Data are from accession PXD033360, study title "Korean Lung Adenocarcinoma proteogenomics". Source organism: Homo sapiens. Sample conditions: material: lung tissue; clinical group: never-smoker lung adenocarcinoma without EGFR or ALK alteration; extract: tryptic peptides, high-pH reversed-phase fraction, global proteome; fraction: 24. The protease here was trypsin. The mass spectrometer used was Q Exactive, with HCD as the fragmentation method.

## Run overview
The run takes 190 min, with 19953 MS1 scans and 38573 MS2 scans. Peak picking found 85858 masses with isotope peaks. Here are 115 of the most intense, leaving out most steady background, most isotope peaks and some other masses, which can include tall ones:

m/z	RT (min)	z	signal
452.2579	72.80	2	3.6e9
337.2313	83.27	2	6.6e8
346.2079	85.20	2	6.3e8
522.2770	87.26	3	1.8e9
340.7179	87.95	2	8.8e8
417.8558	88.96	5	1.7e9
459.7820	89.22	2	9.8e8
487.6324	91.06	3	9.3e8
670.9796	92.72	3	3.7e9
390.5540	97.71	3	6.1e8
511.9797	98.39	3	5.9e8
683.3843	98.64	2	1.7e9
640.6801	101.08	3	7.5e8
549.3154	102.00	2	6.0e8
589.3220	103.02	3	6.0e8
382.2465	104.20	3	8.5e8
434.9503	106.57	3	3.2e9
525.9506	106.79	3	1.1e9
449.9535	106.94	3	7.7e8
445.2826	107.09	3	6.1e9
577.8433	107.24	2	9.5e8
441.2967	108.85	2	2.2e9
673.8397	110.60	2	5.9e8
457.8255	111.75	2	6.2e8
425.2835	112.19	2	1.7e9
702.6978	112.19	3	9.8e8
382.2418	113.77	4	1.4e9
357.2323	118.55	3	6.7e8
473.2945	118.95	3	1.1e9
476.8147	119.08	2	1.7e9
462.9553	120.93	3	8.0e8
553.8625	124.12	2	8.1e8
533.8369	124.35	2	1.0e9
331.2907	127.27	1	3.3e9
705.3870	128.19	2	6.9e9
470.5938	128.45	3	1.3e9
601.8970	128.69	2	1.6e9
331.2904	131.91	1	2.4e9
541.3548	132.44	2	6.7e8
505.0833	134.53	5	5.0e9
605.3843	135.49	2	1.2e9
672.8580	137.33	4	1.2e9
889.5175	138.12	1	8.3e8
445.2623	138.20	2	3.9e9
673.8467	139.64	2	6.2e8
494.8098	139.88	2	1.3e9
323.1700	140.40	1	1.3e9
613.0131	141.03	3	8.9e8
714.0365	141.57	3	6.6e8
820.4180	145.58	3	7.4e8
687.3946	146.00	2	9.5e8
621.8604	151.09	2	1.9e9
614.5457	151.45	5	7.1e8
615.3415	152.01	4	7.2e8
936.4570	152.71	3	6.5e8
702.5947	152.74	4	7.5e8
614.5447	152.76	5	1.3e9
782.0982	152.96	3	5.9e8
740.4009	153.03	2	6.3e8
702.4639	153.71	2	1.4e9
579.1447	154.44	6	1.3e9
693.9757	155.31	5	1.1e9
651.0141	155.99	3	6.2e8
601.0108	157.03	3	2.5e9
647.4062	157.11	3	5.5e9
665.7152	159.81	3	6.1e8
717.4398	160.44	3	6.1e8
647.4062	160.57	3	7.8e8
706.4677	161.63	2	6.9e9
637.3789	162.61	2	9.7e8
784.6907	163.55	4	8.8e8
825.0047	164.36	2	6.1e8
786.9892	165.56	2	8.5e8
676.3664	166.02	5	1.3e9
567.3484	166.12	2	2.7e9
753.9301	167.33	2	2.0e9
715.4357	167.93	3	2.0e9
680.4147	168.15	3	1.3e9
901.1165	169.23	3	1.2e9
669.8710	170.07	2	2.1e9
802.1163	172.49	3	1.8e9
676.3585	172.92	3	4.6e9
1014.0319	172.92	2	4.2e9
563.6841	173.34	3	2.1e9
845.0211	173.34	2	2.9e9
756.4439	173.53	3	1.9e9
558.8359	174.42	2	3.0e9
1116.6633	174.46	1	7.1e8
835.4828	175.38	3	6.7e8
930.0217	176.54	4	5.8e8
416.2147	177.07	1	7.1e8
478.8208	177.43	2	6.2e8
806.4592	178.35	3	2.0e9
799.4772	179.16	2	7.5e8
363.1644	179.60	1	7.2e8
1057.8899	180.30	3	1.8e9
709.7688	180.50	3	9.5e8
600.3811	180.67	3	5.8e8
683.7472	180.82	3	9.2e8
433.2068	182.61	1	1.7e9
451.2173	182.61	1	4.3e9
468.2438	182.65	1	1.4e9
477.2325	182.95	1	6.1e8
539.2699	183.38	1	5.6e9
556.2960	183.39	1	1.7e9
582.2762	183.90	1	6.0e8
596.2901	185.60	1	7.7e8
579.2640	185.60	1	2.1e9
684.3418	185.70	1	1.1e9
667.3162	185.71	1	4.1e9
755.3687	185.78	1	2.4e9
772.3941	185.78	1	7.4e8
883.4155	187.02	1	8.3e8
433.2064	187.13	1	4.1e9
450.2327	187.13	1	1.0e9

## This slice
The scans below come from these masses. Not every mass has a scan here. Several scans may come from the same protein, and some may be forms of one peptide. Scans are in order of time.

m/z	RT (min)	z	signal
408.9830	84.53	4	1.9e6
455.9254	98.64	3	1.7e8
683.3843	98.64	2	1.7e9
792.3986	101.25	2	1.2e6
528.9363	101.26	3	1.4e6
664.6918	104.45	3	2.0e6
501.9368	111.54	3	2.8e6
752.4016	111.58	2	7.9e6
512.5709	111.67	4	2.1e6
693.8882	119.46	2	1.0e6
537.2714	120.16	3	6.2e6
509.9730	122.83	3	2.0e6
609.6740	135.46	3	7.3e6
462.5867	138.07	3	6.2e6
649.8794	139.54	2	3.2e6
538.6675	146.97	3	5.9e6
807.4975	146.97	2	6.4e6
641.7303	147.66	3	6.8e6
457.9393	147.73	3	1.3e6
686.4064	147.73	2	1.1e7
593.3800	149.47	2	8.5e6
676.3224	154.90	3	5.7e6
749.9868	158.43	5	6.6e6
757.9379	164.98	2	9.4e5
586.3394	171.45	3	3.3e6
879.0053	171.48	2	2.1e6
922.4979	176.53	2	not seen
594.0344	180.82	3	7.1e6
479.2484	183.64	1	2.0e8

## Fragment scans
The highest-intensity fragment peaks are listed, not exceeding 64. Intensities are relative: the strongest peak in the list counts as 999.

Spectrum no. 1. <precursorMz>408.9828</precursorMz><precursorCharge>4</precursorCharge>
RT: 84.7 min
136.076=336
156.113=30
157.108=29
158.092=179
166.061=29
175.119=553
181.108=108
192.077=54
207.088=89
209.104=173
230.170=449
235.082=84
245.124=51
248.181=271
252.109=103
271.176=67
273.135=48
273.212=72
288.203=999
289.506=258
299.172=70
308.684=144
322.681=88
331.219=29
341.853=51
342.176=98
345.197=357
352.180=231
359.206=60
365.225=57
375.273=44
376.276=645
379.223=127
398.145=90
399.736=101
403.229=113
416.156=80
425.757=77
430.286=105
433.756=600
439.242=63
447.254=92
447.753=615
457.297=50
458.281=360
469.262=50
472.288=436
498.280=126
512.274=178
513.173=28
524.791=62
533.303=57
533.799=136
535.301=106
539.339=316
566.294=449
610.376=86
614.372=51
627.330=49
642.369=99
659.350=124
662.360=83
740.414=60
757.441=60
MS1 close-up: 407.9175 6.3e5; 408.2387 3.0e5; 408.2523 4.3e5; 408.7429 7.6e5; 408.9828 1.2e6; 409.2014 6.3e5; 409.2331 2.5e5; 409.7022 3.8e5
Ion assignments: 376.28 [y1 +K(tmt)] | 539.34 [y2 +Y] | 610.38 [y3 +A] | 322.68 [b3(2+) +(tmt)-ERE] | 757.44 [b4 +L] | 379.22 [b4(2+)] | 447.75 [b5(2+) +H] | 512.27 [b6(2+) +E] | 341.85 [b6(3+)] | 627.33 [b3-17] | 740.41 [b4-17] | 439.24 [b5-17(2+)] | 331.22 [a1] | 136.08 [immonium Y] | 230.17 [tag ion]
Proposed sequence: (tmt)-ERELHEAYK(tmt)
Est. probability: 0.99
Not ruled out: none
From: Isoform 3 of LIM and calponin homology domains-containing protein 1 (LIMCH1, Q9UPQ0-3) (or a close relative)

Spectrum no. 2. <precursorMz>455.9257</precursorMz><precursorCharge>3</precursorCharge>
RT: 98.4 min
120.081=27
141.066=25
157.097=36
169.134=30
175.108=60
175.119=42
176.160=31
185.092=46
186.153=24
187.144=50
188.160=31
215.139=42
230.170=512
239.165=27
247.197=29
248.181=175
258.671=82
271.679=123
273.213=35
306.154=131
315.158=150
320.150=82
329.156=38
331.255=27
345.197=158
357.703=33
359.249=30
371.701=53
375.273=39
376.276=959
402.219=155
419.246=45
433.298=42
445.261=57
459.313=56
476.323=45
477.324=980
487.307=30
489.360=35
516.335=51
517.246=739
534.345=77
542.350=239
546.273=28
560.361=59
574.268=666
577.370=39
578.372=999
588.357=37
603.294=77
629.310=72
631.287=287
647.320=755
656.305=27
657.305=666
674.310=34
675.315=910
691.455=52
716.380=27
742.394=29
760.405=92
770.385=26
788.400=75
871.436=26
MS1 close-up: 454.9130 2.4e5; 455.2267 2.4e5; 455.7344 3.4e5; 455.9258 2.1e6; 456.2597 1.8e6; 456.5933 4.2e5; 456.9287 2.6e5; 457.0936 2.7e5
Ion assignments: 376.28 [y1 +K(tmt)] | 477.32 [y2 +T] | 239.17 [y2(2+)] | 578.37 [y3 +T] | 691.46 [y4 +I] | 345.20 [b1 +(tmt)-D] | 402.22 [b2 +G] | 517.25 [b3 +D] | 574.27 [b4 +G] | 675.32 [b5 +T] | 788.40 [b6 +I] | 359.25 [y1-17] | 459.31 [y2-18] | 560.36 [y3-18] | 657.31 [b5-18] | 770.39 [b6-18] | 871.44 [b7-18] | 546.27 [a4] | 647.32 [a5] | 760.41 [a6] | 187.14 [internal TI-28] | 215.14 [internal TI] | 230.17 [tag ion]
Proposed sequence: (tmt)-DGDGTITTK(tmt)
Est. probability: 0.99
Not ruled out: none
From: Calmodulin-1 (CALM1, P0DP23)

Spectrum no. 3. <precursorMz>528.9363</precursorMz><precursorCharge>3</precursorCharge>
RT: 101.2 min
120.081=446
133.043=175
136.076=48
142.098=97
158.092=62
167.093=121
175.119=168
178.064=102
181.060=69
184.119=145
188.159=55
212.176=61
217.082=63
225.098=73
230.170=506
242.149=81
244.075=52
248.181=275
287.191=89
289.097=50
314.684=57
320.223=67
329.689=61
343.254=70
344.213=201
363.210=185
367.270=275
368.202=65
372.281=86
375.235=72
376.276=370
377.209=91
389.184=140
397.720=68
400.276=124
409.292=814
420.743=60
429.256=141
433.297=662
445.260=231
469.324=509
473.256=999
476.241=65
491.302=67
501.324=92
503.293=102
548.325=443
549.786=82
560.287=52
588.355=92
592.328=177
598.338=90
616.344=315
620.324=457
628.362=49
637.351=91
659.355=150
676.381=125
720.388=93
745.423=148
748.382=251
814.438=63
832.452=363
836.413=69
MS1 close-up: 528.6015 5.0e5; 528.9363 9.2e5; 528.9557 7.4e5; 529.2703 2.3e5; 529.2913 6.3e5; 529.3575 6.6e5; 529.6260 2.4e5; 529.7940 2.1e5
Ion assignments: 376.28 [y1 +K(tmt)] | 433.30 [y2 +G] | 548.33 [y3 +D] | 676.38 [y4 +Q] | 836.41 [y5 +C(cam)] | 344.21 [b1 +(tmt)-N] | 473.26 [b2 +E] | 620.32 [b3 +F] | 748.38 [b4 +Q] | 659.36 [y4-17] | 329.69 [y4-18(2+)] | 445.26 [a2] | 592.33 [a3] | 720.39 [a4] | 289.10 [internal QC(cam)] | 120.08 [immonium F] | 133.04 [immonium C(cam)] | 230.17 [tag ion]
Proposed sequence: (tmt)-NEFQC(cam)QDGK(tmt) isolated at M+1
Est. probability: 0.99
Not ruled out: none
From: Low-density lipoprotein receptor (LDLR, P01130)

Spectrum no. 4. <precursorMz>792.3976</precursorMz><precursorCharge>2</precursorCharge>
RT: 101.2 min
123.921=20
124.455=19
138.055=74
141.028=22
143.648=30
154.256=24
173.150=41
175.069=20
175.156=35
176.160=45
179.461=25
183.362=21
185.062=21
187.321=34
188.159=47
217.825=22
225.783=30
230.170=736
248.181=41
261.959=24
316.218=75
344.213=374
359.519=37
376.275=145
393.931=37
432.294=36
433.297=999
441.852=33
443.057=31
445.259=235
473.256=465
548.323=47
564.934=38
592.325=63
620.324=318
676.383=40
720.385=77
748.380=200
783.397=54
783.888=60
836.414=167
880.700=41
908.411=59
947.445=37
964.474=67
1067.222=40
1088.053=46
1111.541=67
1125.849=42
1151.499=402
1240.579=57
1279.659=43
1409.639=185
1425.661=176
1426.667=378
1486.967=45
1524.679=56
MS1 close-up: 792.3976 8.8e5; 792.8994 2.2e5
Ion assignments: 376.28 [y1 +K(tmt)] | 433.30 [y2 +G] | 548.32 [y3 +D] | 676.38 [y4 +Q] | 836.41 [y5 +C(cam)] | 964.47 [y6 +Q] | 1111.54 [y7 +F] | 1240.58 [y8 +E] | 344.21 [b1 +(tmt)-N] | 473.26 [b2 +E] | 620.32 [b3 +F] | 748.38 [b4 +Q] | 908.41 [b5 +C(cam)] | 1151.50 [b7 +QD] | 947.45 [y6-17] | 316.22 [a1] | 445.26 [a2] | 592.33 [a3] | 720.39 [a4] | 783.40 [prec-18(2+)] | 783.89 [prec-17(2+)] | 230.17 [tag ion]
Proposed sequence: (tmt)-NEFQC(cam)QDGK(tmt)
Est. probability: 0.99
Not ruled out: none
From: Low-density lipoprotein receptor (LDLR, P01130)

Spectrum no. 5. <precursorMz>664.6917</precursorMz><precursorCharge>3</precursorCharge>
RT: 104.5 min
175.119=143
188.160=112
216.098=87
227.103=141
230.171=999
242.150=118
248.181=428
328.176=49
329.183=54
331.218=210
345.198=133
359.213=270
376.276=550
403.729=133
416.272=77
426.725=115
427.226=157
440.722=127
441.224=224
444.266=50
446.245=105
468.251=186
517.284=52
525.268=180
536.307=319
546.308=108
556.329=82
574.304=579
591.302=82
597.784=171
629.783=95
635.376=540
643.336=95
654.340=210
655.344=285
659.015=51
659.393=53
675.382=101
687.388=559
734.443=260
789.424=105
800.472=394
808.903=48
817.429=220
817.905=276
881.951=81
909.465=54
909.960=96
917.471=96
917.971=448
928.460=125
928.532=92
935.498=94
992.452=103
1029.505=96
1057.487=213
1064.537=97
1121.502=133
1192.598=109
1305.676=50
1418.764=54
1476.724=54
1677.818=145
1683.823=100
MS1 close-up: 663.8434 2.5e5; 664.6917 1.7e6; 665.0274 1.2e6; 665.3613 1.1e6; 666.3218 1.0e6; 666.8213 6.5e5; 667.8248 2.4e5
Ion assignments: 376.28 [y1 +K(tmt)] | 403.73 [y4(2+) +NC(cam)R] | 935.50 [y5 +E] | 468.25 [y5(2+)] | 1064.54 [y6 +E] | 1192.60 [y7 +Q] | 1305.68 [y8 +L] | 1418.76 [y9 +L] | 817.43 [y11(2+) +SQ] | 359.21 [b1 +(tmt)-E] | 446.25 [b2 +S] | 574.30 [b3 +Q] | 687.39 [b4 +L] | 800.47 [b5 +L] | 928.53 [b6 +Q] | 808.90 [b11(2+)] | 675.38 [y3-17] | 789.42 [y4-17] | 331.22 [a1] | 546.31 [a3] | 659.39 [a4] | 659.02 [prec-17(3+)] | 329.18 [internal SQL] | 230.17 [tag ion]
Proposed sequence: (tmt)-ESQLLQEENC(cam)RK(tmt)
Est. probability: 0.99
Not ruled out: none
From: Sterile alpha motif domain-containing protein 9-like (SAMD9L, Q8IVG5)

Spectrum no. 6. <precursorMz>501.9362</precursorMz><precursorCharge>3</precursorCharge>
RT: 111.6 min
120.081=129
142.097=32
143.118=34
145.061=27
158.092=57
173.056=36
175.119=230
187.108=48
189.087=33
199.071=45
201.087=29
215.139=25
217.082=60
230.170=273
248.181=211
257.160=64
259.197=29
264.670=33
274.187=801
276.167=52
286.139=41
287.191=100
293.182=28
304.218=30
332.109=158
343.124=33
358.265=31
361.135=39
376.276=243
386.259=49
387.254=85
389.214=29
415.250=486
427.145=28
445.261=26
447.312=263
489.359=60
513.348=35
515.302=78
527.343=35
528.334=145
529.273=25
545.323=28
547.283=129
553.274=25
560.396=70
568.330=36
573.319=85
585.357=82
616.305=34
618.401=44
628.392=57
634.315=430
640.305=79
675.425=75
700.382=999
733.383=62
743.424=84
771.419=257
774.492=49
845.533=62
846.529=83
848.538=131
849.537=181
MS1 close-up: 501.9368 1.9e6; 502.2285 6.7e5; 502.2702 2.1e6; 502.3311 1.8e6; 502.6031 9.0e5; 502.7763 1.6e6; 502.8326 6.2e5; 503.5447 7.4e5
Ion assignments: 175.12 [y1 +R] | 274.19 [y2 +V] | 389.21 [y3 +D] | 547.28 [y5 +GT] | 634.32 [y6 +S] | 733.38 [y7 +V] | 287.19 [b1 +(tmt)-G] | 415.25 [b2 +Q] | 528.33 [b3 +L] | 585.36 [b4 +G] | 700.38 [b5 +D] | 771.42 [b6 +A] | 158.09 [y1-17] | 257.16 [y2-17] | 529.27 [y5-18] | 616.31 [y6-18] | 568.33 [b4-17] | 259.20 [a1] | 387.25 [a2] | 743.42 [a6] | 145.06 [internal SG] | 173.06 [internal GD] | 187.11 [internal VS] | 189.09 [internal TD-28] | 199.07 [internal TD-18] | 217.08 [internal TD] | 286.14 [internal LGD] | 361.14 [internal SGTD] | 230.17 [tag ion]
Proposed sequence: (tmt)-GQLGDAVSGTDVR
Est. probability: 0.99
Not ruled out: none
From: Isoform 3 of LIM and calponin homology domains-containing protein 1 (LIMCH1, Q9UPQ0-3) (or a close relative)

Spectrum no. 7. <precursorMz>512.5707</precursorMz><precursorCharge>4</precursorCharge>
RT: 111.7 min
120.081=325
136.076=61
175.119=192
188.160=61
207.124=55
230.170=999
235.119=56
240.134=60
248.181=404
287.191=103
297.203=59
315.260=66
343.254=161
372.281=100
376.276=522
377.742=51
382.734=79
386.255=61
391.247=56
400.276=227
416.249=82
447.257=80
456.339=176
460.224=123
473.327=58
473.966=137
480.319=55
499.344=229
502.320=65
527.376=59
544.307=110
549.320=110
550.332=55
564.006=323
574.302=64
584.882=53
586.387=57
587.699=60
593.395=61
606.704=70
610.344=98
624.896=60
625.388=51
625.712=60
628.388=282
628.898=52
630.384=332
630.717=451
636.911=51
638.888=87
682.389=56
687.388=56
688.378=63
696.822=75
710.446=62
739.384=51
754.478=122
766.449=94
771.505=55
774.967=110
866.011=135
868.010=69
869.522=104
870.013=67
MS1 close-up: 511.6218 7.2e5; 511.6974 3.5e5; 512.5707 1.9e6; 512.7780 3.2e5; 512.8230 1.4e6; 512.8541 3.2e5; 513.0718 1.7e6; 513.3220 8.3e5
Ion assignments: 376.28 [y1 +K(tmt)] | 771.51 [y5] | 386.26 [y5(2+)] | 593.40 [y7(2+) +GK(tmt)] | 636.91 [y8(2+) +S] | 710.45 [y9(2+) +F] | 473.97 [y9(3+)] | 774.97 [y10(2+) +E] | 587.70 [y12(3+) +IV] | 287.19 [b1 +(tmt)-G] | 400.28 [b2 +I] | 499.34 [b3 +V] | 628.39 [b4 +E] | 638.89 [b8(2+)] | 586.39 [y3-17] | 754.48 [y5-17] | 377.74 [y5-17(2+)] | 584.88 [y7-17(2+)] | 766.45 [y10-17(2+)] | 372.28 [a2] | 240.13 [internal PAA] | 502.32 [internal SGK(tmt)] | 120.08 [immonium F] | 230.17 [tag ion]
Proposed sequence: (tmt)-GIVEFSGK(tmt)PAARK(tmt)
Est. probability: 0.99
Not ruled out: none
From: Non-POU domain-containing octamer-binding protein (NONO, Q15233)

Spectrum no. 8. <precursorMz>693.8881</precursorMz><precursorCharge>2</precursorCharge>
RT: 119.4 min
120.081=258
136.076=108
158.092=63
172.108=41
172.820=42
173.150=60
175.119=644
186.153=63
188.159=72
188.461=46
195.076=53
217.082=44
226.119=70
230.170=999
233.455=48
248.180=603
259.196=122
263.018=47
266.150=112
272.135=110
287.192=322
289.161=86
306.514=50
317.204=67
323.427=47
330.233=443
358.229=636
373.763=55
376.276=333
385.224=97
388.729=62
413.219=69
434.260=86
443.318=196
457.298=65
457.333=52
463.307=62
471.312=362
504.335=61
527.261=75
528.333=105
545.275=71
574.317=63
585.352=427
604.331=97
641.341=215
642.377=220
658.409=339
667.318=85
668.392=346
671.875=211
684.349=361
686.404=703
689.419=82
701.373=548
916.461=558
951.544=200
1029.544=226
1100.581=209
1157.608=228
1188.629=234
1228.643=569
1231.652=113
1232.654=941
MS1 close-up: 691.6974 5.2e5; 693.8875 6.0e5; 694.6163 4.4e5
Ion assignments: 175.12 [y1 +R] | 289.16 [y2 +N] | 701.37 [y6] | 916.46 [y9 +GGT] | 1029.54 [y10 +I] | 1100.58 [y11 +A] | 287.19 [b1 +(tmt)-G] | 358.23 [b2 +A] | 471.31 [b3 +I] | 528.33 [b4 +G] | 585.35 [b5 +G] | 686.40 [b6 +T] | 951.54 [b9 +PPA] | 158.09 [y1-17] | 272.14 [y2-17] | 684.35 [y6-17] | 668.39 [b6-18] | 259.20 [a1] | 330.23 [a2] | 443.32 [a3] | 658.41 [a6] | 266.15 [internal PPA] | 413.22 [internal PPAF] | 527.26 [internal PPAFN] | 120.08 [immonium F] | 230.17 [tag ion]
Proposed sequence: (tmt)-GAIGGTPPAFNR
Est. probability: 0.99
Not ruled out: none
From: Non-POU domain-containing octamer-binding protein (NONO, Q15233)

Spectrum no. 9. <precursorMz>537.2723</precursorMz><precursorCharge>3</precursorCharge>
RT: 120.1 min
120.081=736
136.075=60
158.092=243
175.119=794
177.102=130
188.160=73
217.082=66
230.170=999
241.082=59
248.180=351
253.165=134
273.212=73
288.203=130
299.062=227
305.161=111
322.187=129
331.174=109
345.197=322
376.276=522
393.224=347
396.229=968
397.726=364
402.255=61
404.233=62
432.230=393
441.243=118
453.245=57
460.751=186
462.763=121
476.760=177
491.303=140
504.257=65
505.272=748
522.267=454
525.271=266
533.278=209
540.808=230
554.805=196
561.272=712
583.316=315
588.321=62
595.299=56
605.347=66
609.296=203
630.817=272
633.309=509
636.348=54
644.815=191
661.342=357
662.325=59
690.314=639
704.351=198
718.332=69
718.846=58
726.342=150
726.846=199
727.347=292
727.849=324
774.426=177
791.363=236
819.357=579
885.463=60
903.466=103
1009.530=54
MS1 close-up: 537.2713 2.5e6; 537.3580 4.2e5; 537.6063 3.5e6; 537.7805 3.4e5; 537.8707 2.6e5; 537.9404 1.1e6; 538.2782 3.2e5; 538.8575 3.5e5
Ion assignments: 175.12 [y1 +R] | 322.19 [y2 +F] | 393.22 [y3 +A] | 522.27 [y4 +E] | 396.23 [y6(2+) +IR] | 460.75 [y7(2+) +E] | 525.27 [y8(2+) +E] | 633.31 [y10(2+) +SE] | 345.20 [b1 +(tmt)-D] | 432.23 [b2 +S] | 561.27 [b3 +E] | 690.31 [b4 +E] | 819.36 [b5 +E] | 609.30 [b8(2+) +IRE] | 644.82 [b9(2+) +A] | 158.09 [y1-17] | 305.16 [y2-17] | 504.26 [y4-18] | 661.34 [y5-17] | 331.17 [y5-17(2+)] | 774.43 [y6-17] | 903.47 [y7-17] | 404.23 [a2] | 533.28 [a3] | 791.36 [a5] | 217.08 [internal SE] | 120.08 [immonium F] | 230.17 [tag ion]
Proposed sequence: (tmt)-DSEEEIREAFR
Est. probability: 0.99
Not ruled out: none
From: Calmodulin-1 (CALM1, P0DP23)

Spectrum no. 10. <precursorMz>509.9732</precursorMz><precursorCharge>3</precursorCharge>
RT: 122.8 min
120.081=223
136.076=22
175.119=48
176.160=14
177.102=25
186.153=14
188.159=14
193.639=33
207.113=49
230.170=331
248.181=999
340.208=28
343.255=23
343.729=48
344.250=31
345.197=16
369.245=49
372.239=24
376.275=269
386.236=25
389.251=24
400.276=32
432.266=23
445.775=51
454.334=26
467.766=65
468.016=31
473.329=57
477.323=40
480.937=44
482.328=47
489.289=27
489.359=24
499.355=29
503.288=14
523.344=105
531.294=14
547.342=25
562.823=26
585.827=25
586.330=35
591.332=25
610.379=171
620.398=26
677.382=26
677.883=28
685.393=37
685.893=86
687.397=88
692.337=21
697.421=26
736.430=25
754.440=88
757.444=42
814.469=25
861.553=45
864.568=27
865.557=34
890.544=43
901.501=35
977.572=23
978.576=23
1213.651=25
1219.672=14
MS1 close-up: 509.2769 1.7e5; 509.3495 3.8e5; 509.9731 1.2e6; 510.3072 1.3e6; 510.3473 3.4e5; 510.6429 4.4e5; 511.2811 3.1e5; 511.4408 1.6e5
Ion assignments: 376.28 [y1 +K(tmt)] | 523.34 [y2 +F] | 610.38 [y3 +S] | 757.44 [y4 +F] | 814.47 [y5 +G] | 901.50 [y6 +S] | 193.64 [b1(2+) +(tmt)-R] | 499.36 [b2 +I] | 386.24 [b5(2+) +QSG] | 503.29 [b7(2+) +FS] | 562.82 [y8-18(2+)] | 482.33 [b2-17] | 697.42 [b4-17] | 754.44 [b5-17] | 120.08 [immonium F] | 230.17 [tag ion]
Proposed sequence: (tmt)-RIQSGFSFK(tmt)
Est. probability: 0.99
Not ruled out: none
From: Regulator of microtubule dynamics protein 3 (RMDN3, Q96TC7)

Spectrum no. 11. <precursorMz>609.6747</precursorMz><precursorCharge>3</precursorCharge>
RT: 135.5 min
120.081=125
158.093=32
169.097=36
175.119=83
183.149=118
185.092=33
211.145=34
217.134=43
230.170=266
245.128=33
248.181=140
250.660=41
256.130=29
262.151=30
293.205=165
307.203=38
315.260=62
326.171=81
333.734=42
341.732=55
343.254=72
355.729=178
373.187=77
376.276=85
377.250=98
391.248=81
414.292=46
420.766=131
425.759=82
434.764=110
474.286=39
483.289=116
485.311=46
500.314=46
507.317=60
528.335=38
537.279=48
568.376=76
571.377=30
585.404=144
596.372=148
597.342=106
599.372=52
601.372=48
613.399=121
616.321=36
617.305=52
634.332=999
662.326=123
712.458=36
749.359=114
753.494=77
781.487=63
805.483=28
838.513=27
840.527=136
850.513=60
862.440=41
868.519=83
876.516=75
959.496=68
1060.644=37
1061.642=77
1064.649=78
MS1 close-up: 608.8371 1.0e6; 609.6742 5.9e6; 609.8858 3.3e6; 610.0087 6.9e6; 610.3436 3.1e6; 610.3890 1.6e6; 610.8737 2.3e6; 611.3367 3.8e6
Ion assignments: 175.12 [y1 +R] | 262.15 [y2 +S] | 537.28 [y4 +FQ] | 634.33 [y5 +P] | 749.36 [y6 +D] | 862.44 [y7 +I] | 959.50 [y8 +P] | 500.31 [b3 +(tmt)-RGG] | 250.66 [b3(2+)] | 613.40 [b4 +I] | 307.20 [b4(2+)] | 355.73 [b5(2+) +P] | 781.49 [b6 +A] | 391.25 [b6(2+)] | 868.52 [b7 +S] | 434.76 [b7(2+)] | 483.29 [b8(2+) +P] | 597.34 [b10(2+) +ID] | 158.09 [y1-17] | 245.13 [y2-17] | 373.19 [y3-17] | 616.32 [y5-18] | 617.31 [y5-17] | 596.37 [b4-17] | 850.51 [b7-18] | 425.76 [b7-18(2+)] | 474.29 [b8-18(2+)] | 1060.64 [b9-18] | 585.40 [a4] | 753.49 [a6] | 840.53 [a7] | 169.10 [internal PA] | 183.15 [internal IP-28] | 185.09 [internal SP] | 211.15 [internal IP] | 256.13 [internal PAS] | 326.17 [internal PID] | 120.08 [immonium F] | 230.17 [tag ion]
Proposed sequence: (tmt)-RGGIPASPIDPFQSR
Est. probability: 0.99
Not ruled out: none
From: E3 ubiquitin-protein ligase TRIM47 (TRIM47, Q96LD4)
Apparently also in the isolation window: (tmt)-IANAIMK(tmt)/2 at m/z 609.89, with 376.28 [y1] | 414.29 [b2] | 507.32 [y2] | 528.34 [b3] | 599.37 [b4] | 712.46 [b5] | 805.48 [y5] | 876.52 [y6]

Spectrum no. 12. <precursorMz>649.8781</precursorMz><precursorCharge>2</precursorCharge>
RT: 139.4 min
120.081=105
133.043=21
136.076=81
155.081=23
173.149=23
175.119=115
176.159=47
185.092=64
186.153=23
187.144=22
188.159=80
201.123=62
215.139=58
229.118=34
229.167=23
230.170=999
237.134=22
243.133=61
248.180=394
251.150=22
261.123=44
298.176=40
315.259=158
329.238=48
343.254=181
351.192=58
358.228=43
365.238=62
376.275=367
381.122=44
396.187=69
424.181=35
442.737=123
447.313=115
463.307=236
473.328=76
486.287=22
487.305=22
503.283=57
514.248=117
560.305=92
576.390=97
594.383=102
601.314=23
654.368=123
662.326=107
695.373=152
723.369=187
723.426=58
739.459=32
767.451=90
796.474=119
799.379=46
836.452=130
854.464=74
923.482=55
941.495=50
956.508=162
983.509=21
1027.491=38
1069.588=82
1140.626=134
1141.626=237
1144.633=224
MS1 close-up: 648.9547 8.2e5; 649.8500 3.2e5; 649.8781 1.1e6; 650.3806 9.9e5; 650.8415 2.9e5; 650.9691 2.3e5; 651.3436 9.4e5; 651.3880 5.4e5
Ion assignments: 376.28 [y1 +K(tmt)] | 463.31 [y2 +S] | 576.39 [y3 +L] | 739.46 [y4 +Y] | 796.47 [y5 +G] | 956.51 [y6 +C(cam)] | 343.25 [b1 +(tmt)-L] | 503.28 [b2 +C(cam)] | 560.31 [b3 +G] | 723.37 [b4 +Y] | 836.45 [b5 +L] | 923.48 [b6 +S] | 315.26 [a1] | 695.37 [a4] | 381.12 [internal C(cam)GY] | 133.04 [immonium C(cam)] | 136.08 [immonium Y] | 230.17 [tag ion]
Proposed sequence: (tmt)-LC(cam)GYLSK(tmt)
Est. probability: 0.99
Not ruled out: none
From: TBC1 domain family member 2A (TBC1D2, Q9BYX2)

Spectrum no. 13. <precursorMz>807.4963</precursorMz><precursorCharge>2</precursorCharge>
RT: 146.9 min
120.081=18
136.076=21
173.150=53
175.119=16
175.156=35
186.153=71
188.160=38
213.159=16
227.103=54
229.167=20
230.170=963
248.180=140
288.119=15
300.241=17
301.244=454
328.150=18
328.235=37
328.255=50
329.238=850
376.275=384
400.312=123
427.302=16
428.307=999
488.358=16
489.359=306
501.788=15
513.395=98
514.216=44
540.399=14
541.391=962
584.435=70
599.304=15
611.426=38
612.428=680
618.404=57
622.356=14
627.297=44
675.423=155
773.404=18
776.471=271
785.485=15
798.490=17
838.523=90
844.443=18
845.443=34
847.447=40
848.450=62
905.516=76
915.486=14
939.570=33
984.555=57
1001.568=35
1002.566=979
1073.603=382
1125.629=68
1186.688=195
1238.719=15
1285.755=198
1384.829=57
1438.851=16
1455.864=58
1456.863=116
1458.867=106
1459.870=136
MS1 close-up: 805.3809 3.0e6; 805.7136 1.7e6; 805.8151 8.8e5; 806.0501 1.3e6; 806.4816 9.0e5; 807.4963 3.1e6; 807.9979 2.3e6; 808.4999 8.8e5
Ion assignments: 376.28 [y1 +K(tmt)] | 489.36 [y2 +L] | 618.40 [y3 +E] | 675.42 [y4 +G] | 776.47 [y5 +T] | 905.52 [y6 +E] | 1002.57 [y7 +P] | 501.79 [y7(2+)] | 1073.60 [y8 +A] | 1186.69 [y9 +L] | 1285.76 [y10 +V] | 329.24 [b1 +(tmt)-V] | 428.31 [b2 +V] | 541.39 [b3 +L] | 612.43 [b4 +A] | 838.52 [b6 +PE] | 939.57 [b7 +T] | 1125.63 [b9 +GE] | 1238.72 [b10 +L] | 984.56 [y7-18] | 301.24 [a1] | 400.31 [a2] | 513.40 [a3] | 584.44 [a4] | 798.49 [prec-18(2+)] | 213.16 [internal VL] | 227.10 [internal PE] | 288.12 [internal ETG] | 328.15 [internal PET] | 514.22 [internal PETGE] | 627.30 [internal PETGEL] | 230.17 [tag ion]
Proposed sequence: (tmt)-VVLAPETGELK(tmt)
Est. probability: 0.99
Not ruled out: none
From: Sterol 26-hydroxylase, mitochondrial (CYP27A1, Q02318)

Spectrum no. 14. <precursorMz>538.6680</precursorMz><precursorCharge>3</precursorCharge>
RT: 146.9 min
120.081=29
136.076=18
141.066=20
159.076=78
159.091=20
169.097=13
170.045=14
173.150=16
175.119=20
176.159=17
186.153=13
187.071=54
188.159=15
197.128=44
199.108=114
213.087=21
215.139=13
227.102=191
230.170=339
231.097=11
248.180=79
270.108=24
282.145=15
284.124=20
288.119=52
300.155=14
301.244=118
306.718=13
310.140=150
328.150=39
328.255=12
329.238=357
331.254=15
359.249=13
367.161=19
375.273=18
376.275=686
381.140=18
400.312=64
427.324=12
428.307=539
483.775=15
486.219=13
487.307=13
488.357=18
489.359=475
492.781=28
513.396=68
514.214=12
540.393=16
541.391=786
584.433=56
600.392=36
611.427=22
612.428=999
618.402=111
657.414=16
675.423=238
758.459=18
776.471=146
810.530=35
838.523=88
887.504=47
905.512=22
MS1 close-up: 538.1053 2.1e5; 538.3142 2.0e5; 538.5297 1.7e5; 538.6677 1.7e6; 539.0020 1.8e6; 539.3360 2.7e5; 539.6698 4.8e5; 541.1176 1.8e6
The same neutral mass as scan 13, in a different charge state and at about the same time. The peaks in common include scan 13's b4, b6, y1, y2, y3, y4, y5 and y6.
Ion assignments: 376.28 [y1 +K(tmt)] | 489.36 [y2 +L] | 618.40 [y3 +E] | 675.42 [y4 +G] | 776.47 [y5 +T] | 905.51 [y6 +E] | 329.24 [b1 +(tmt)-V] | 428.31 [b2 +V] | 541.39 [b3 +L] | 612.43 [b4 +A] | 838.52 [b6 +PE] | 359.25 [y1-17] | 600.39 [y3-18] | 657.41 [y4-18] | 758.46 [y5-18] | 887.50 [y6-18] | 492.78 [y7-18(2+)] | 301.24 [a1] | 400.31 [a2] | 513.40 [a3] | 584.43 [a4] | 810.53 [a6] | 141.07 [internal TG-18] | 159.08 [internal TG] | 169.10 [internal AP] | 187.07 [internal GE] | 199.11 [internal PE-28] | 213.09 [internal ET-18] | 227.10 [internal PE] | 231.10 [internal ET] | 270.11 [internal ETG-18] | 282.15 [internal GEL-18] | 288.12 [internal ETG] | 300.16 [internal GEL] | 310.14 [internal PET-18] | 328.15 [internal PET] | 514.21 [internal PETGE] | 230.17 [tag ion]
Proposed sequence: (tmt)-VVLAPETGELK(tmt)
Est. probability: 0.99
Not ruled out: none
From: Sterol 26-hydroxylase, mitochondrial (CYP27A1, Q02318)

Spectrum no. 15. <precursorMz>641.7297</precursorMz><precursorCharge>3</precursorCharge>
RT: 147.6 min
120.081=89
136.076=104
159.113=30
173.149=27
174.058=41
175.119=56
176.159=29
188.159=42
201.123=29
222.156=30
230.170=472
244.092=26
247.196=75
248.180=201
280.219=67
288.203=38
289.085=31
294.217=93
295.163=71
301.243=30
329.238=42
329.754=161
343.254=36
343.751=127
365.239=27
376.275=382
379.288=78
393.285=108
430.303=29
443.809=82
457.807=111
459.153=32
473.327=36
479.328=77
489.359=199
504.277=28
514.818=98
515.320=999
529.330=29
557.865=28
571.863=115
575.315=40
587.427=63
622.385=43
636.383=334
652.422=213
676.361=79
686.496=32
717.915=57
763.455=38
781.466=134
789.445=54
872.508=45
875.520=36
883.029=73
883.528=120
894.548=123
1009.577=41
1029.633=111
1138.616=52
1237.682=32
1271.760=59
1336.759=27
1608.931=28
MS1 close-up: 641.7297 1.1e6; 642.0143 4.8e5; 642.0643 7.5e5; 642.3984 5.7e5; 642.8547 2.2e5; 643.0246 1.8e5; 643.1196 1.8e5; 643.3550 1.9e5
Ion assignments: 376.28 [y1 +K(tmt)] | 489.36 [y2 +L] | 652.42 [y3 +Y] | 781.47 [y4 +E] | 894.55 [y5 +I] | 1009.58 [y6 +D] | 1138.62 [y7 +E] | 1237.68 [y8 +V] | 1336.76 [y9 +V] | 587.43 [b1 +(tmt)-K(tmt)] | 294.22 [b1(2+)] | 686.50 [b2 +V] | 343.75 [b2(2+)] | 393.29 [b3(2+) +V] | 457.81 [b4(2+) +E] | 1029.63 [b5 +D] | 515.32 [b5(2+)] | 571.86 [b6(2+) +I] | 1271.76 [b7 +E] | 636.38 [b7(2+)] | 717.92 [b8(2+) +Y] | 763.46 [y4-18] | 136.08 [immonium Y] | 230.17 [tag ion]
Proposed sequence: (tmt)-K(tmt)VVEDIEYLK(tmt)
Est. probability: 0.99
Not ruled out: none
From: NADH dehydrogenase [ubiquinone] 1 alpha subcomplex subunit 10, mitochondrial (NDUFA10, O95299)

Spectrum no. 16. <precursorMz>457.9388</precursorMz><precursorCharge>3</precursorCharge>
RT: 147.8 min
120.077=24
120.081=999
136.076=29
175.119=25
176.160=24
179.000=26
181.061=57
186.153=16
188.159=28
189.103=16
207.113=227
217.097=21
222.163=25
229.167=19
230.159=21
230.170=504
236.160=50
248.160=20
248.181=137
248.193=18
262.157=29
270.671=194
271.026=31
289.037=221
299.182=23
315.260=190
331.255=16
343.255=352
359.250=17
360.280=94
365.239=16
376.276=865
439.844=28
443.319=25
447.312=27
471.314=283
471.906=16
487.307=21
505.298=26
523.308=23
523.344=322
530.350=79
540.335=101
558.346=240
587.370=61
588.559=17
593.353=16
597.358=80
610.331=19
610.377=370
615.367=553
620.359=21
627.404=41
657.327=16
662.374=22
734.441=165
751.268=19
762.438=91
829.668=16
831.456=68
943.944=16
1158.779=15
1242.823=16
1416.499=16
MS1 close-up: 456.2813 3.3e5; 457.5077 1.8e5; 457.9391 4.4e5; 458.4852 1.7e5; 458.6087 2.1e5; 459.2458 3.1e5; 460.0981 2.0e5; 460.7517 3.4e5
Against scan 10, the neutral mass is about 156.10 Da lighter. Recurring here: scan 10's y1, y2 and y3. Shifted by that mass: that scan's b2 to 343.26 (b1 here).
Ion assignments: 376.28 [y1 +K(tmt)] | 523.34 [y2 +F] | 610.38 [y3 +S] | 343.26 [b1 +(tmt)-I] | 471.31 [b2 +Q] | 558.35 [b3 +S] | 615.37 [b4 +G] | 762.44 [b5 +F] | 359.25 [y1-17] | 593.35 [y3-17] | 540.34 [b3-18] | 597.36 [b4-18] | 831.46 [b6-18] | 315.26 [a1] | 443.32 [a2] | 530.35 [a3] | 587.37 [a4] | 734.44 [a5] | 120.08 [immonium F] | 230.17 [tag ion]
Proposed sequence: (tmt)-IQSGFSFK(tmt)
Est. probability: 0.99
Not ruled out: none
From: Regulator of microtubule dynamics protein 3 (RMDN3, Q96TC7)

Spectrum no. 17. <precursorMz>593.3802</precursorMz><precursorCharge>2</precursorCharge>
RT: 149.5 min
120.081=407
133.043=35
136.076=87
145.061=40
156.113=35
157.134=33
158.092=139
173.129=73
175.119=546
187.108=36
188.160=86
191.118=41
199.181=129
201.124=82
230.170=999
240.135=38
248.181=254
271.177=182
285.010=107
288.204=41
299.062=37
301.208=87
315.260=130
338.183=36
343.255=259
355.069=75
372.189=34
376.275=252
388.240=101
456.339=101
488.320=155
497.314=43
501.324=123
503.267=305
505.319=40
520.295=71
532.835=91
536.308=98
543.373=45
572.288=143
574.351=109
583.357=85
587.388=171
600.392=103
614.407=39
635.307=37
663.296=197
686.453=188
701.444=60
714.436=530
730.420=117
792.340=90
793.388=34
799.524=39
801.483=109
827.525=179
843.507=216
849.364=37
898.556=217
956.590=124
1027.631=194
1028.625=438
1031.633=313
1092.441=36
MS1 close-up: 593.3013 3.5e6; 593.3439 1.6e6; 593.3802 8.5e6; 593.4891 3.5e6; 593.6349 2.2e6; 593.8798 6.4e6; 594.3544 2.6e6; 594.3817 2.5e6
Ion assignments: 175.12 [y1 +R] | 288.20 [y2 +L] | 730.42 [y7] | 843.51 [y8 +L] | 343.26 [b1 +(tmt)-L] | 456.34 [b2 +L] | 543.37 [b3 +S] | 600.39 [b4 +G] | 714.44 [b5 +N] | 827.53 [b6 +L] | 898.56 [b7 +A] | 158.09 [y1-17] | 271.18 [y2-17] | 315.26 [a1] | 799.52 [a6] | 372.19 [internal LSGN] | 230.17 [tag ion]
Proposed sequence: (tmt)-LLSGNLALR
Est. probability: 0.99
Not ruled out: none
From: Transmembrane protein 177 (TMEM177, Q53S58)

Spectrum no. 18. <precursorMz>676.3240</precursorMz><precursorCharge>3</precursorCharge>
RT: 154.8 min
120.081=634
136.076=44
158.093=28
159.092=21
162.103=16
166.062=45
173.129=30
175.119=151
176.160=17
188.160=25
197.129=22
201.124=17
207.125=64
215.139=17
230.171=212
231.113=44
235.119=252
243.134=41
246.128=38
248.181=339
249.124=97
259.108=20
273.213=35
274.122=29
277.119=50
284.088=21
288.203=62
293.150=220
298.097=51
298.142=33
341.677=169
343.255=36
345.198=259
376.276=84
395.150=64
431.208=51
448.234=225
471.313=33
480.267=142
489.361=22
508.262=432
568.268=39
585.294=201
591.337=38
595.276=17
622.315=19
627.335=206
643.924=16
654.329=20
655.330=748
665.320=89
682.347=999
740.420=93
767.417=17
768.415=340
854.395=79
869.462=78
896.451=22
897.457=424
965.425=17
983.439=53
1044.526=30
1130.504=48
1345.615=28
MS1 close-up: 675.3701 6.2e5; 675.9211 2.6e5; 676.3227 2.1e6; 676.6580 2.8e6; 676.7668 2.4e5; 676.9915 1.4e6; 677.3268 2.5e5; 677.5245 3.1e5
Ion assignments: 175.12 [y1 +R] | 288.20 [y2 +L] | 448.23 [y3 +C(cam)] | 585.29 [y4 +H] | 293.15 [y4(2+)] | 682.35 [y5 +P] | 341.68 [y5(2+)] | 854.40 [y7 +GD] | 983.44 [y8 +E] | 1130.50 [y9 +F] | 345.20 [b1 +(tmt)-D] | 508.26 [b2 +Y] | 655.33 [b3 +F] | 768.42 [b4 +L] | 897.46 [b5 +E] | 1044.53 [b6 +F] | 1345.62 [b9 +EGD] | 158.09 [y1-17] | 431.21 [y3-17] | 568.27 [y4-17] | 665.32 [y5-17] | 965.43 [y8-18] | 480.27 [a2] | 627.34 [a3] | 740.42 [a4] | 869.46 [a5] | 207.13 [internal PH-28] | 215.14 [internal LE-28] | 235.12 [internal PH] | 243.13 [internal LE] | 246.13 [internal C(cam)L-28] | 249.12 [internal EF-28] | 259.11 [internal EF-18] | 274.12 [internal C(cam)L] | 277.12 [internal EF] | 298.10 [internal HC(cam)] | 395.15 [internal PHC(cam)] | 120.08 [immonium F] | 136.08 [immonium Y] | 230.17 [tag ion]
Proposed sequence: (tmt)-DYFLEFEGDPHC(cam)LR
Est. probability: 0.99
Not ruled out: none
From: Guanine nucleotide-binding protein subunit alpha-13 (GNA13, Q14344)

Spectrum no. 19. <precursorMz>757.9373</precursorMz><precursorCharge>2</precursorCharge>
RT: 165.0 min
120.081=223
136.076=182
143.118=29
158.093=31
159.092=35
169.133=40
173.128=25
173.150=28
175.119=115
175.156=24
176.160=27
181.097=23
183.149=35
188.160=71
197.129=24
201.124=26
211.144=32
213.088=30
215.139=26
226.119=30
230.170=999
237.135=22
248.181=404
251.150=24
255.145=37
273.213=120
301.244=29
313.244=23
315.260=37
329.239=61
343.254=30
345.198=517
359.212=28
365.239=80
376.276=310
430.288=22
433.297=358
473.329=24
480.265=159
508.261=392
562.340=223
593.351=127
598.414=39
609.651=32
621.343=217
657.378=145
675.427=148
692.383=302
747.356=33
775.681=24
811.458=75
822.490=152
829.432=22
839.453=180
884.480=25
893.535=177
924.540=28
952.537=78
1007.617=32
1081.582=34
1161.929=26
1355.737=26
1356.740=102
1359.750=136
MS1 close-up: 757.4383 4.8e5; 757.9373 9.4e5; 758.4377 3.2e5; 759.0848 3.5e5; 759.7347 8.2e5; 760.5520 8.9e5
Ion assignments: 376.28 [y1 +K(tmt)] | 433.30 [y2 +G] | 562.34 [y3 +E] | 675.43 [y4 +I] | 822.49 [y5 +F] | 893.54 [y6 +A] | 345.20 [b1 +(tmt)-D] | 508.26 [b2 +Y] | 621.34 [b3 +I] | 692.38 [b4 +A] | 839.45 [b5 +F] | 952.54 [b6 +I] | 1081.58 [b7 +E] | 480.27 [a2] | 593.35 [a3] | 811.46 [a5] | 924.54 [a6] | 120.08 [immonium F] | 136.08 [immonium Y] | 230.17 [tag ion]
Proposed sequence: (tmt)-DYIAFIEGK(tmt) isolated at M+1
Est. probability: 0.99
Not ruled out: none
From: Membrane-bound glycerophospholipid O-acyltransferase 1 (MBOAT1, Q6ZNC8)

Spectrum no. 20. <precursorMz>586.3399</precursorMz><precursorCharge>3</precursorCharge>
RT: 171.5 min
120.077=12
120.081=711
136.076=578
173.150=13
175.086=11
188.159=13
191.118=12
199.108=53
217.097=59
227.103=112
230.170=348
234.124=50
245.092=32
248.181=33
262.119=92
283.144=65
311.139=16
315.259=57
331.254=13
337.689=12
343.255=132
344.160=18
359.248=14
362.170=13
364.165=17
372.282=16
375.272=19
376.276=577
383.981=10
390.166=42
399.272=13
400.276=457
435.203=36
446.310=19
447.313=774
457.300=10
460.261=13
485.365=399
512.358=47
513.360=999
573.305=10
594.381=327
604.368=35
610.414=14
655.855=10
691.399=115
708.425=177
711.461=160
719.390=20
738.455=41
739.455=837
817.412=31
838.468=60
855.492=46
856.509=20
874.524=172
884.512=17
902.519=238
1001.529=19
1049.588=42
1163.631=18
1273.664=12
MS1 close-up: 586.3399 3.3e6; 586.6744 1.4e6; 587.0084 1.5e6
Ion assignments: 376.28 [y1 +K(tmt)] | 447.31 [y2 +A] | 594.38 [y3 +F] | 708.43 [y4 +N] | 855.49 [y5 +F] | 343.26 [b1 +(tmt)-L] | 400.28 [b2 +G] | 513.36 [b3 +I] | 610.41 [b4 +P] | 739.46 [b5 +E] | 902.52 [b6 +Y] | 1049.59 [b7 +F] | 1163.63 [b8 +N] | 359.25 [y1-17] | 691.40 [y4-17] | 838.47 [y5-17] | 1001.53 [y6-17] | 884.51 [b6-18] | 315.26 [a1] | 372.28 [a2] | 485.37 [a3] | 711.46 [a5] | 874.52 [a6] | 199.11 [internal PE-28] | 227.10 [internal PE] | 234.12 [internal FN-28] | 262.12 [internal FN] | 283.14 [internal YF-28] | 311.14 [internal YF] | 390.17 [internal PEY] | 120.08 [immonium F] | 136.08 [immonium Y] | 230.17 [tag ion]
Proposed sequence: (tmt)-LGIPEYFNFAK(tmt)
Est. probability: 0.99
Not ruled out: none
From: Acyl-coenzyme A synthetase ACSM3, mitochondrial (ACSM3, Q53FZ2)

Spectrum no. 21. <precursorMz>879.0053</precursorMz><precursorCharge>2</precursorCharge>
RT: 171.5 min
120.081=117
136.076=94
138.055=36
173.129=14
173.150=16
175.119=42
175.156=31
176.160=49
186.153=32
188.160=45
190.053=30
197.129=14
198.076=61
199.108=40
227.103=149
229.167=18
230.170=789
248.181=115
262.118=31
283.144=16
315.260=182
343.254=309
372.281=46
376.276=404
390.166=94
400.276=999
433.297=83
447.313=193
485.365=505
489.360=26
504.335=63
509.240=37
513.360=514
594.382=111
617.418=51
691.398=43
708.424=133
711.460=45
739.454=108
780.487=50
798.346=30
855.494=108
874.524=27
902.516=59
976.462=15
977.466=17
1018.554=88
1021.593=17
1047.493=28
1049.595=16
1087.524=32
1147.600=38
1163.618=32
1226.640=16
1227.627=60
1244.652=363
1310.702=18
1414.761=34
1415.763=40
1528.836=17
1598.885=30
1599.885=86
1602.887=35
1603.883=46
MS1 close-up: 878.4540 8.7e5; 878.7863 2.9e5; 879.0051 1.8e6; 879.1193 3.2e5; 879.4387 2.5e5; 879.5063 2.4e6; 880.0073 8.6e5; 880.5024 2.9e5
Same neutral mass as scan 20, at another charge and at about the same time. Shared peaks include scan 20's b5, b6, b7, y1, y2, y3, y4 and y5.
Ion assignments: 376.28 [y1 +K(tmt)] | 447.31 [y2 +A] | 594.38 [y3 +F] | 708.42 [y4 +N] | 855.49 [y5 +F] | 1018.55 [y6 +Y] | 1147.60 [y7 +E] | 1244.65 [y8 +P] | 1414.76 [y10 +GI] | 343.25 [b1 +(tmt)-L] | 400.28 [b2 +G] | 513.36 [b3 +I] | 739.45 [b5 +PE] | 902.52 [b6 +Y] | 1049.60 [b7 +F] | 1310.70 [b9 +NF] | 691.40 [y4-17] | 1226.64 [y8-18] | 1227.63 [y8-17] | 315.26 [a1] | 372.28 [a2] | 485.37 [a3] | 711.46 [a5] | 874.52 [a6] | 1021.59 [a7] | 199.11 [internal PE-28] | 227.10 [internal PE] | 262.12 [internal FN] | 390.17 [internal PEY] | 798.35 [internal PEYFNF] | 120.08 [immonium F] | 136.08 [immonium Y] | 230.17 [tag ion] | 1415.76 [y10 isotope]
Proposed sequence: (tmt)-LGIPEYFNFAK(tmt)
Est. probability: 0.99
Not ruled out: none
From: Acyl-coenzyme A synthetase ACSM3, mitochondrial (ACSM3, Q53FZ2)

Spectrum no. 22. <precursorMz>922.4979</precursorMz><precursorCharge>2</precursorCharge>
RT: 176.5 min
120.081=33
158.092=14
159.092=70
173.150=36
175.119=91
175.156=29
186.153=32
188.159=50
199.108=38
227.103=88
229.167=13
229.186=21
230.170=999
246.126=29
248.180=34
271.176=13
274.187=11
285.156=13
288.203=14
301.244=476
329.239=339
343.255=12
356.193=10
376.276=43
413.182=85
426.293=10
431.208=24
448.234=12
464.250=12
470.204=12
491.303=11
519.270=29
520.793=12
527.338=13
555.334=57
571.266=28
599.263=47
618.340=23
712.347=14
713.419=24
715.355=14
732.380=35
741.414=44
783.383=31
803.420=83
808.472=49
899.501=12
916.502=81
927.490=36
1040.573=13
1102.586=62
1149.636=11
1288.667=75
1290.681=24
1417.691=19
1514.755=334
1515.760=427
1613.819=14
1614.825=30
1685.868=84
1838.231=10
Ion assignments: 175.12 [y1 +R] | 288.20 [y2 +L] | 448.23 [y3 +C(cam)] | 519.27 [y4 +A] | 618.34 [y5 +V] | 732.38 [y6 +N] | 803.42 [y7 +A] | 916.50 [y8 +L] | 1102.59 [y9 +W] | 1288.67 [y10 +W] | 1514.76 [y12 +PE] | 329.24 [b1 +(tmt)-V] | 426.29 [b2 +P] | 555.33 [b3 +E] | 741.41 [b4 +W] | 927.49 [b5 +W] | 1040.57 [b6 +L] | 158.09 [y1-17] | 271.18 [y2-17] | 431.21 [y3-17] | 715.36 [y6-17] | 301.24 [a1] | 527.34 [a3] | 713.42 [a4] | 899.50 [a5] | 199.11 [internal PE-28] | 227.10 [internal PE] | 285.16 [internal ANV] | 356.19 [internal ANVA] | 413.18 [internal PEW] | 599.26 [internal PEWW] | 712.35 [internal PEWWL] | 783.38 [internal PEWWLA] | 159.09 [immonium W] | 230.17 [tag ion] | 1515.76 [y12 isotope]
Proposed sequence: (tmt)-VPEWWLANVAC(cam)LR isolated at M+1
Est. probability: 0.99
Not ruled out: none
From: Acyl-coenzyme A synthetase ACSM3, mitochondrial (ACSM3, Q53FZ2)

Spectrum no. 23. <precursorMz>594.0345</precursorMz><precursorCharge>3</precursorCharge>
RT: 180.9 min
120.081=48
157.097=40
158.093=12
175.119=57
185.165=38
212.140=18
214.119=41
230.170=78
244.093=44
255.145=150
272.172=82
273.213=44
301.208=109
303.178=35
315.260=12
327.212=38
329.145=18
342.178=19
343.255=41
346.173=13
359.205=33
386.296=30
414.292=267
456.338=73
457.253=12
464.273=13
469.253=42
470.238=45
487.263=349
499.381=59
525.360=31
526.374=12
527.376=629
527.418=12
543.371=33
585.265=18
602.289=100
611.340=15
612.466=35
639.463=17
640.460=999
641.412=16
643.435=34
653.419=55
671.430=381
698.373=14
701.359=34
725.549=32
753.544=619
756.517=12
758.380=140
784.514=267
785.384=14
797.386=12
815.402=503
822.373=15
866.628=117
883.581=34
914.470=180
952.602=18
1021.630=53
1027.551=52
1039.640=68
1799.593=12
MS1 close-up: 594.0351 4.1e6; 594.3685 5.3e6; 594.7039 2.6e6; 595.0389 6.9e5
Ion assignments: 175.12 [y1 +R] | 272.17 [y2 +P] | 359.21 [y3 +S] | 487.26 [y4 +Q] | 602.29 [y5 +D] | 701.36 [y6 +V] | 758.38 [y7 +G] | 815.40 [y8 +G] | 914.47 [y9 +V] | 1027.55 [y10 +L] | 301.21 [b1 +(tmt)-A] | 414.29 [b2 +L] | 527.38 [b3 +L] | 640.46 [b4 +L] | 753.54 [b5 +L] | 866.63 [b6 +L] | 158.09 [y1-17] | 255.15 [y2-17] | 342.18 [y3-17] | 469.25 [y4-18] | 470.24 [y4-17] | 585.27 [y5-17] | 797.39 [y8-18] | 273.21 [a1] | 386.30 [a2] | 499.38 [a3] | 612.47 [a4] | 725.55 [a5] | 157.10 [internal VG] | 214.12 [internal VGG] | 244.09 [internal DQ] | 329.15 [internal GGVD] | 230.17 [tag ion]
Proposed sequence: (tmt)-ALLLLLVGGVDQSPR
Est. probability: 0.99
Not ruled out: none
From: DNA replication licensing factor MCM7 (MCM7, P33993)
Apparently also in the isolation window: (tmt)-SFFSFLGEAFDGAR/3 at m/z 593.97, with 303.18 [y3] | 464.27 [b2] | 611.34 [b3] | 698.37 [b4] | 822.37 [y8]

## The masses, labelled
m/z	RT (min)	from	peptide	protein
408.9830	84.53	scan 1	(tmt)-ERELHEAYK(tmt)	LIMCH1 (or a close relative)
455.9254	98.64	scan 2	(tmt)-DGDGTITTK(tmt)	CALM1
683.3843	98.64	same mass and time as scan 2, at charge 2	(tmt)-DGDGTITTK(tmt)	CALM1
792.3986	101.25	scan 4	(tmt)-NEFQC(cam)QDGK(tmt)	LDLR
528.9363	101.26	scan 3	(tmt)-NEFQC(cam)QDGK(tmt) isolated at M+1	LDLR
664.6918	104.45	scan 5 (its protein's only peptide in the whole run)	(tmt)-ESQLLQEENC(cam)RK(tmt)	SAMD9L (rests on one peptide)
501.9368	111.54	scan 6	(tmt)-GQLGDAVSGTDVR	LIMCH1 (or a close relative)
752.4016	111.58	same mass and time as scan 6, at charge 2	(tmt)-GQLGDAVSGTDVR	LIMCH1 (or a close relative)
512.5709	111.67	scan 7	(tmt)-GIVEFSGK(tmt)PAARK(tmt)	NONO
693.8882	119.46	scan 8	(tmt)-GAIGGTPPAFNR	NONO
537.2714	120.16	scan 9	(tmt)-DSEEEIREAFR	CALM1
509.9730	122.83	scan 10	(tmt)-RIQSGFSFK(tmt)	RMDN3
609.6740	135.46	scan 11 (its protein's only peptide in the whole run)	(tmt)-RGGIPASPIDPFQSR	TRIM47 (rests on one peptide)
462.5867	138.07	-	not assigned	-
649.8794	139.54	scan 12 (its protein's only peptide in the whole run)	(tmt)-LC(cam)GYLSK(tmt)	TBC1D2 (rests on one peptide)
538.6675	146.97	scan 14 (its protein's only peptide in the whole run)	(tmt)-VVLAPETGELK(tmt)	CYP27A1 (rests on one peptide)
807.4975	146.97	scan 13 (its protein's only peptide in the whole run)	(tmt)-VVLAPETGELK(tmt)	CYP27A1 (rests on one peptide)
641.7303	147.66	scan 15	(tmt)-K(tmt)VVEDIEYLK(tmt)	NDUFA10
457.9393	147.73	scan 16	(tmt)-IQSGFSFK(tmt)	RMDN3
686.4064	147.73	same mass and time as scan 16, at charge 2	(tmt)-IQSGFSFK(tmt)	RMDN3
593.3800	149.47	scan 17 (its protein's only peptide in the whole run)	(tmt)-LLSGNLALR	TMEM177 (rests on one peptide)
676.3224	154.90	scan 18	(tmt)-DYFLEFEGDPHC(cam)LR	GNA13
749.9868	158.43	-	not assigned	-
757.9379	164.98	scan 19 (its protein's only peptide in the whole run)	(tmt)-DYIAFIEGK(tmt) isolated at M+1	MBOAT1 (rests on one peptide)
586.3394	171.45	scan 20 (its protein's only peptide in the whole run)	(tmt)-LGIPEYFNFAK(tmt)	ACSM3 (rests on one peptide)
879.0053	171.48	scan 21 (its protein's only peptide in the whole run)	(tmt)-LGIPEYFNFAK(tmt)	ACSM3 (rests on one peptide)
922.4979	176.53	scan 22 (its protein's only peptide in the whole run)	(tmt)-VPEWWLANVAC(cam)LR isolated at M+1	ACSM3 (rests on one peptide)
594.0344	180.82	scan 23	(tmt)-ALLLLLVGGVDQSPR	MCM7
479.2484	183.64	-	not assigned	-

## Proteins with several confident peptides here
- Scans 1 and 6: 2 peptides of Isoform 3 of LIM and calponin homology domains-containing protein 1 (LIMCH1, Q9UPQ0-3). These scans cover residues 808-816 and 1431-1443 of its 1467 residues. Each could also come from a close relative.
- Scans 2 and 9: 2 peptides of Calmodulin-1 (CALM1, P0DP23). These scans cover residues 23-31 and 81-91 of its 149 residues.
- Scans 7 and 8: 2 peptides of Non-POU domain-containing octamer-binding protein (NONO, Q15233). These scans cover residues 191-203 and 445-456 of its 471 residues.
- Scans 10 and 16: 2 peptides of Regulator of microtubule dynamics protein 3 (RMDN3, Q96TC7). These scans cover residues 341-349 of its 470 residues.
- Scans 20, 21 and 22: 2 peptides of Acyl-coenzyme A synthetase ACSM3, mitochondrial (ACSM3, Q53FZ2). These scans cover residues 52-62 and 130-142 of its 586 residues.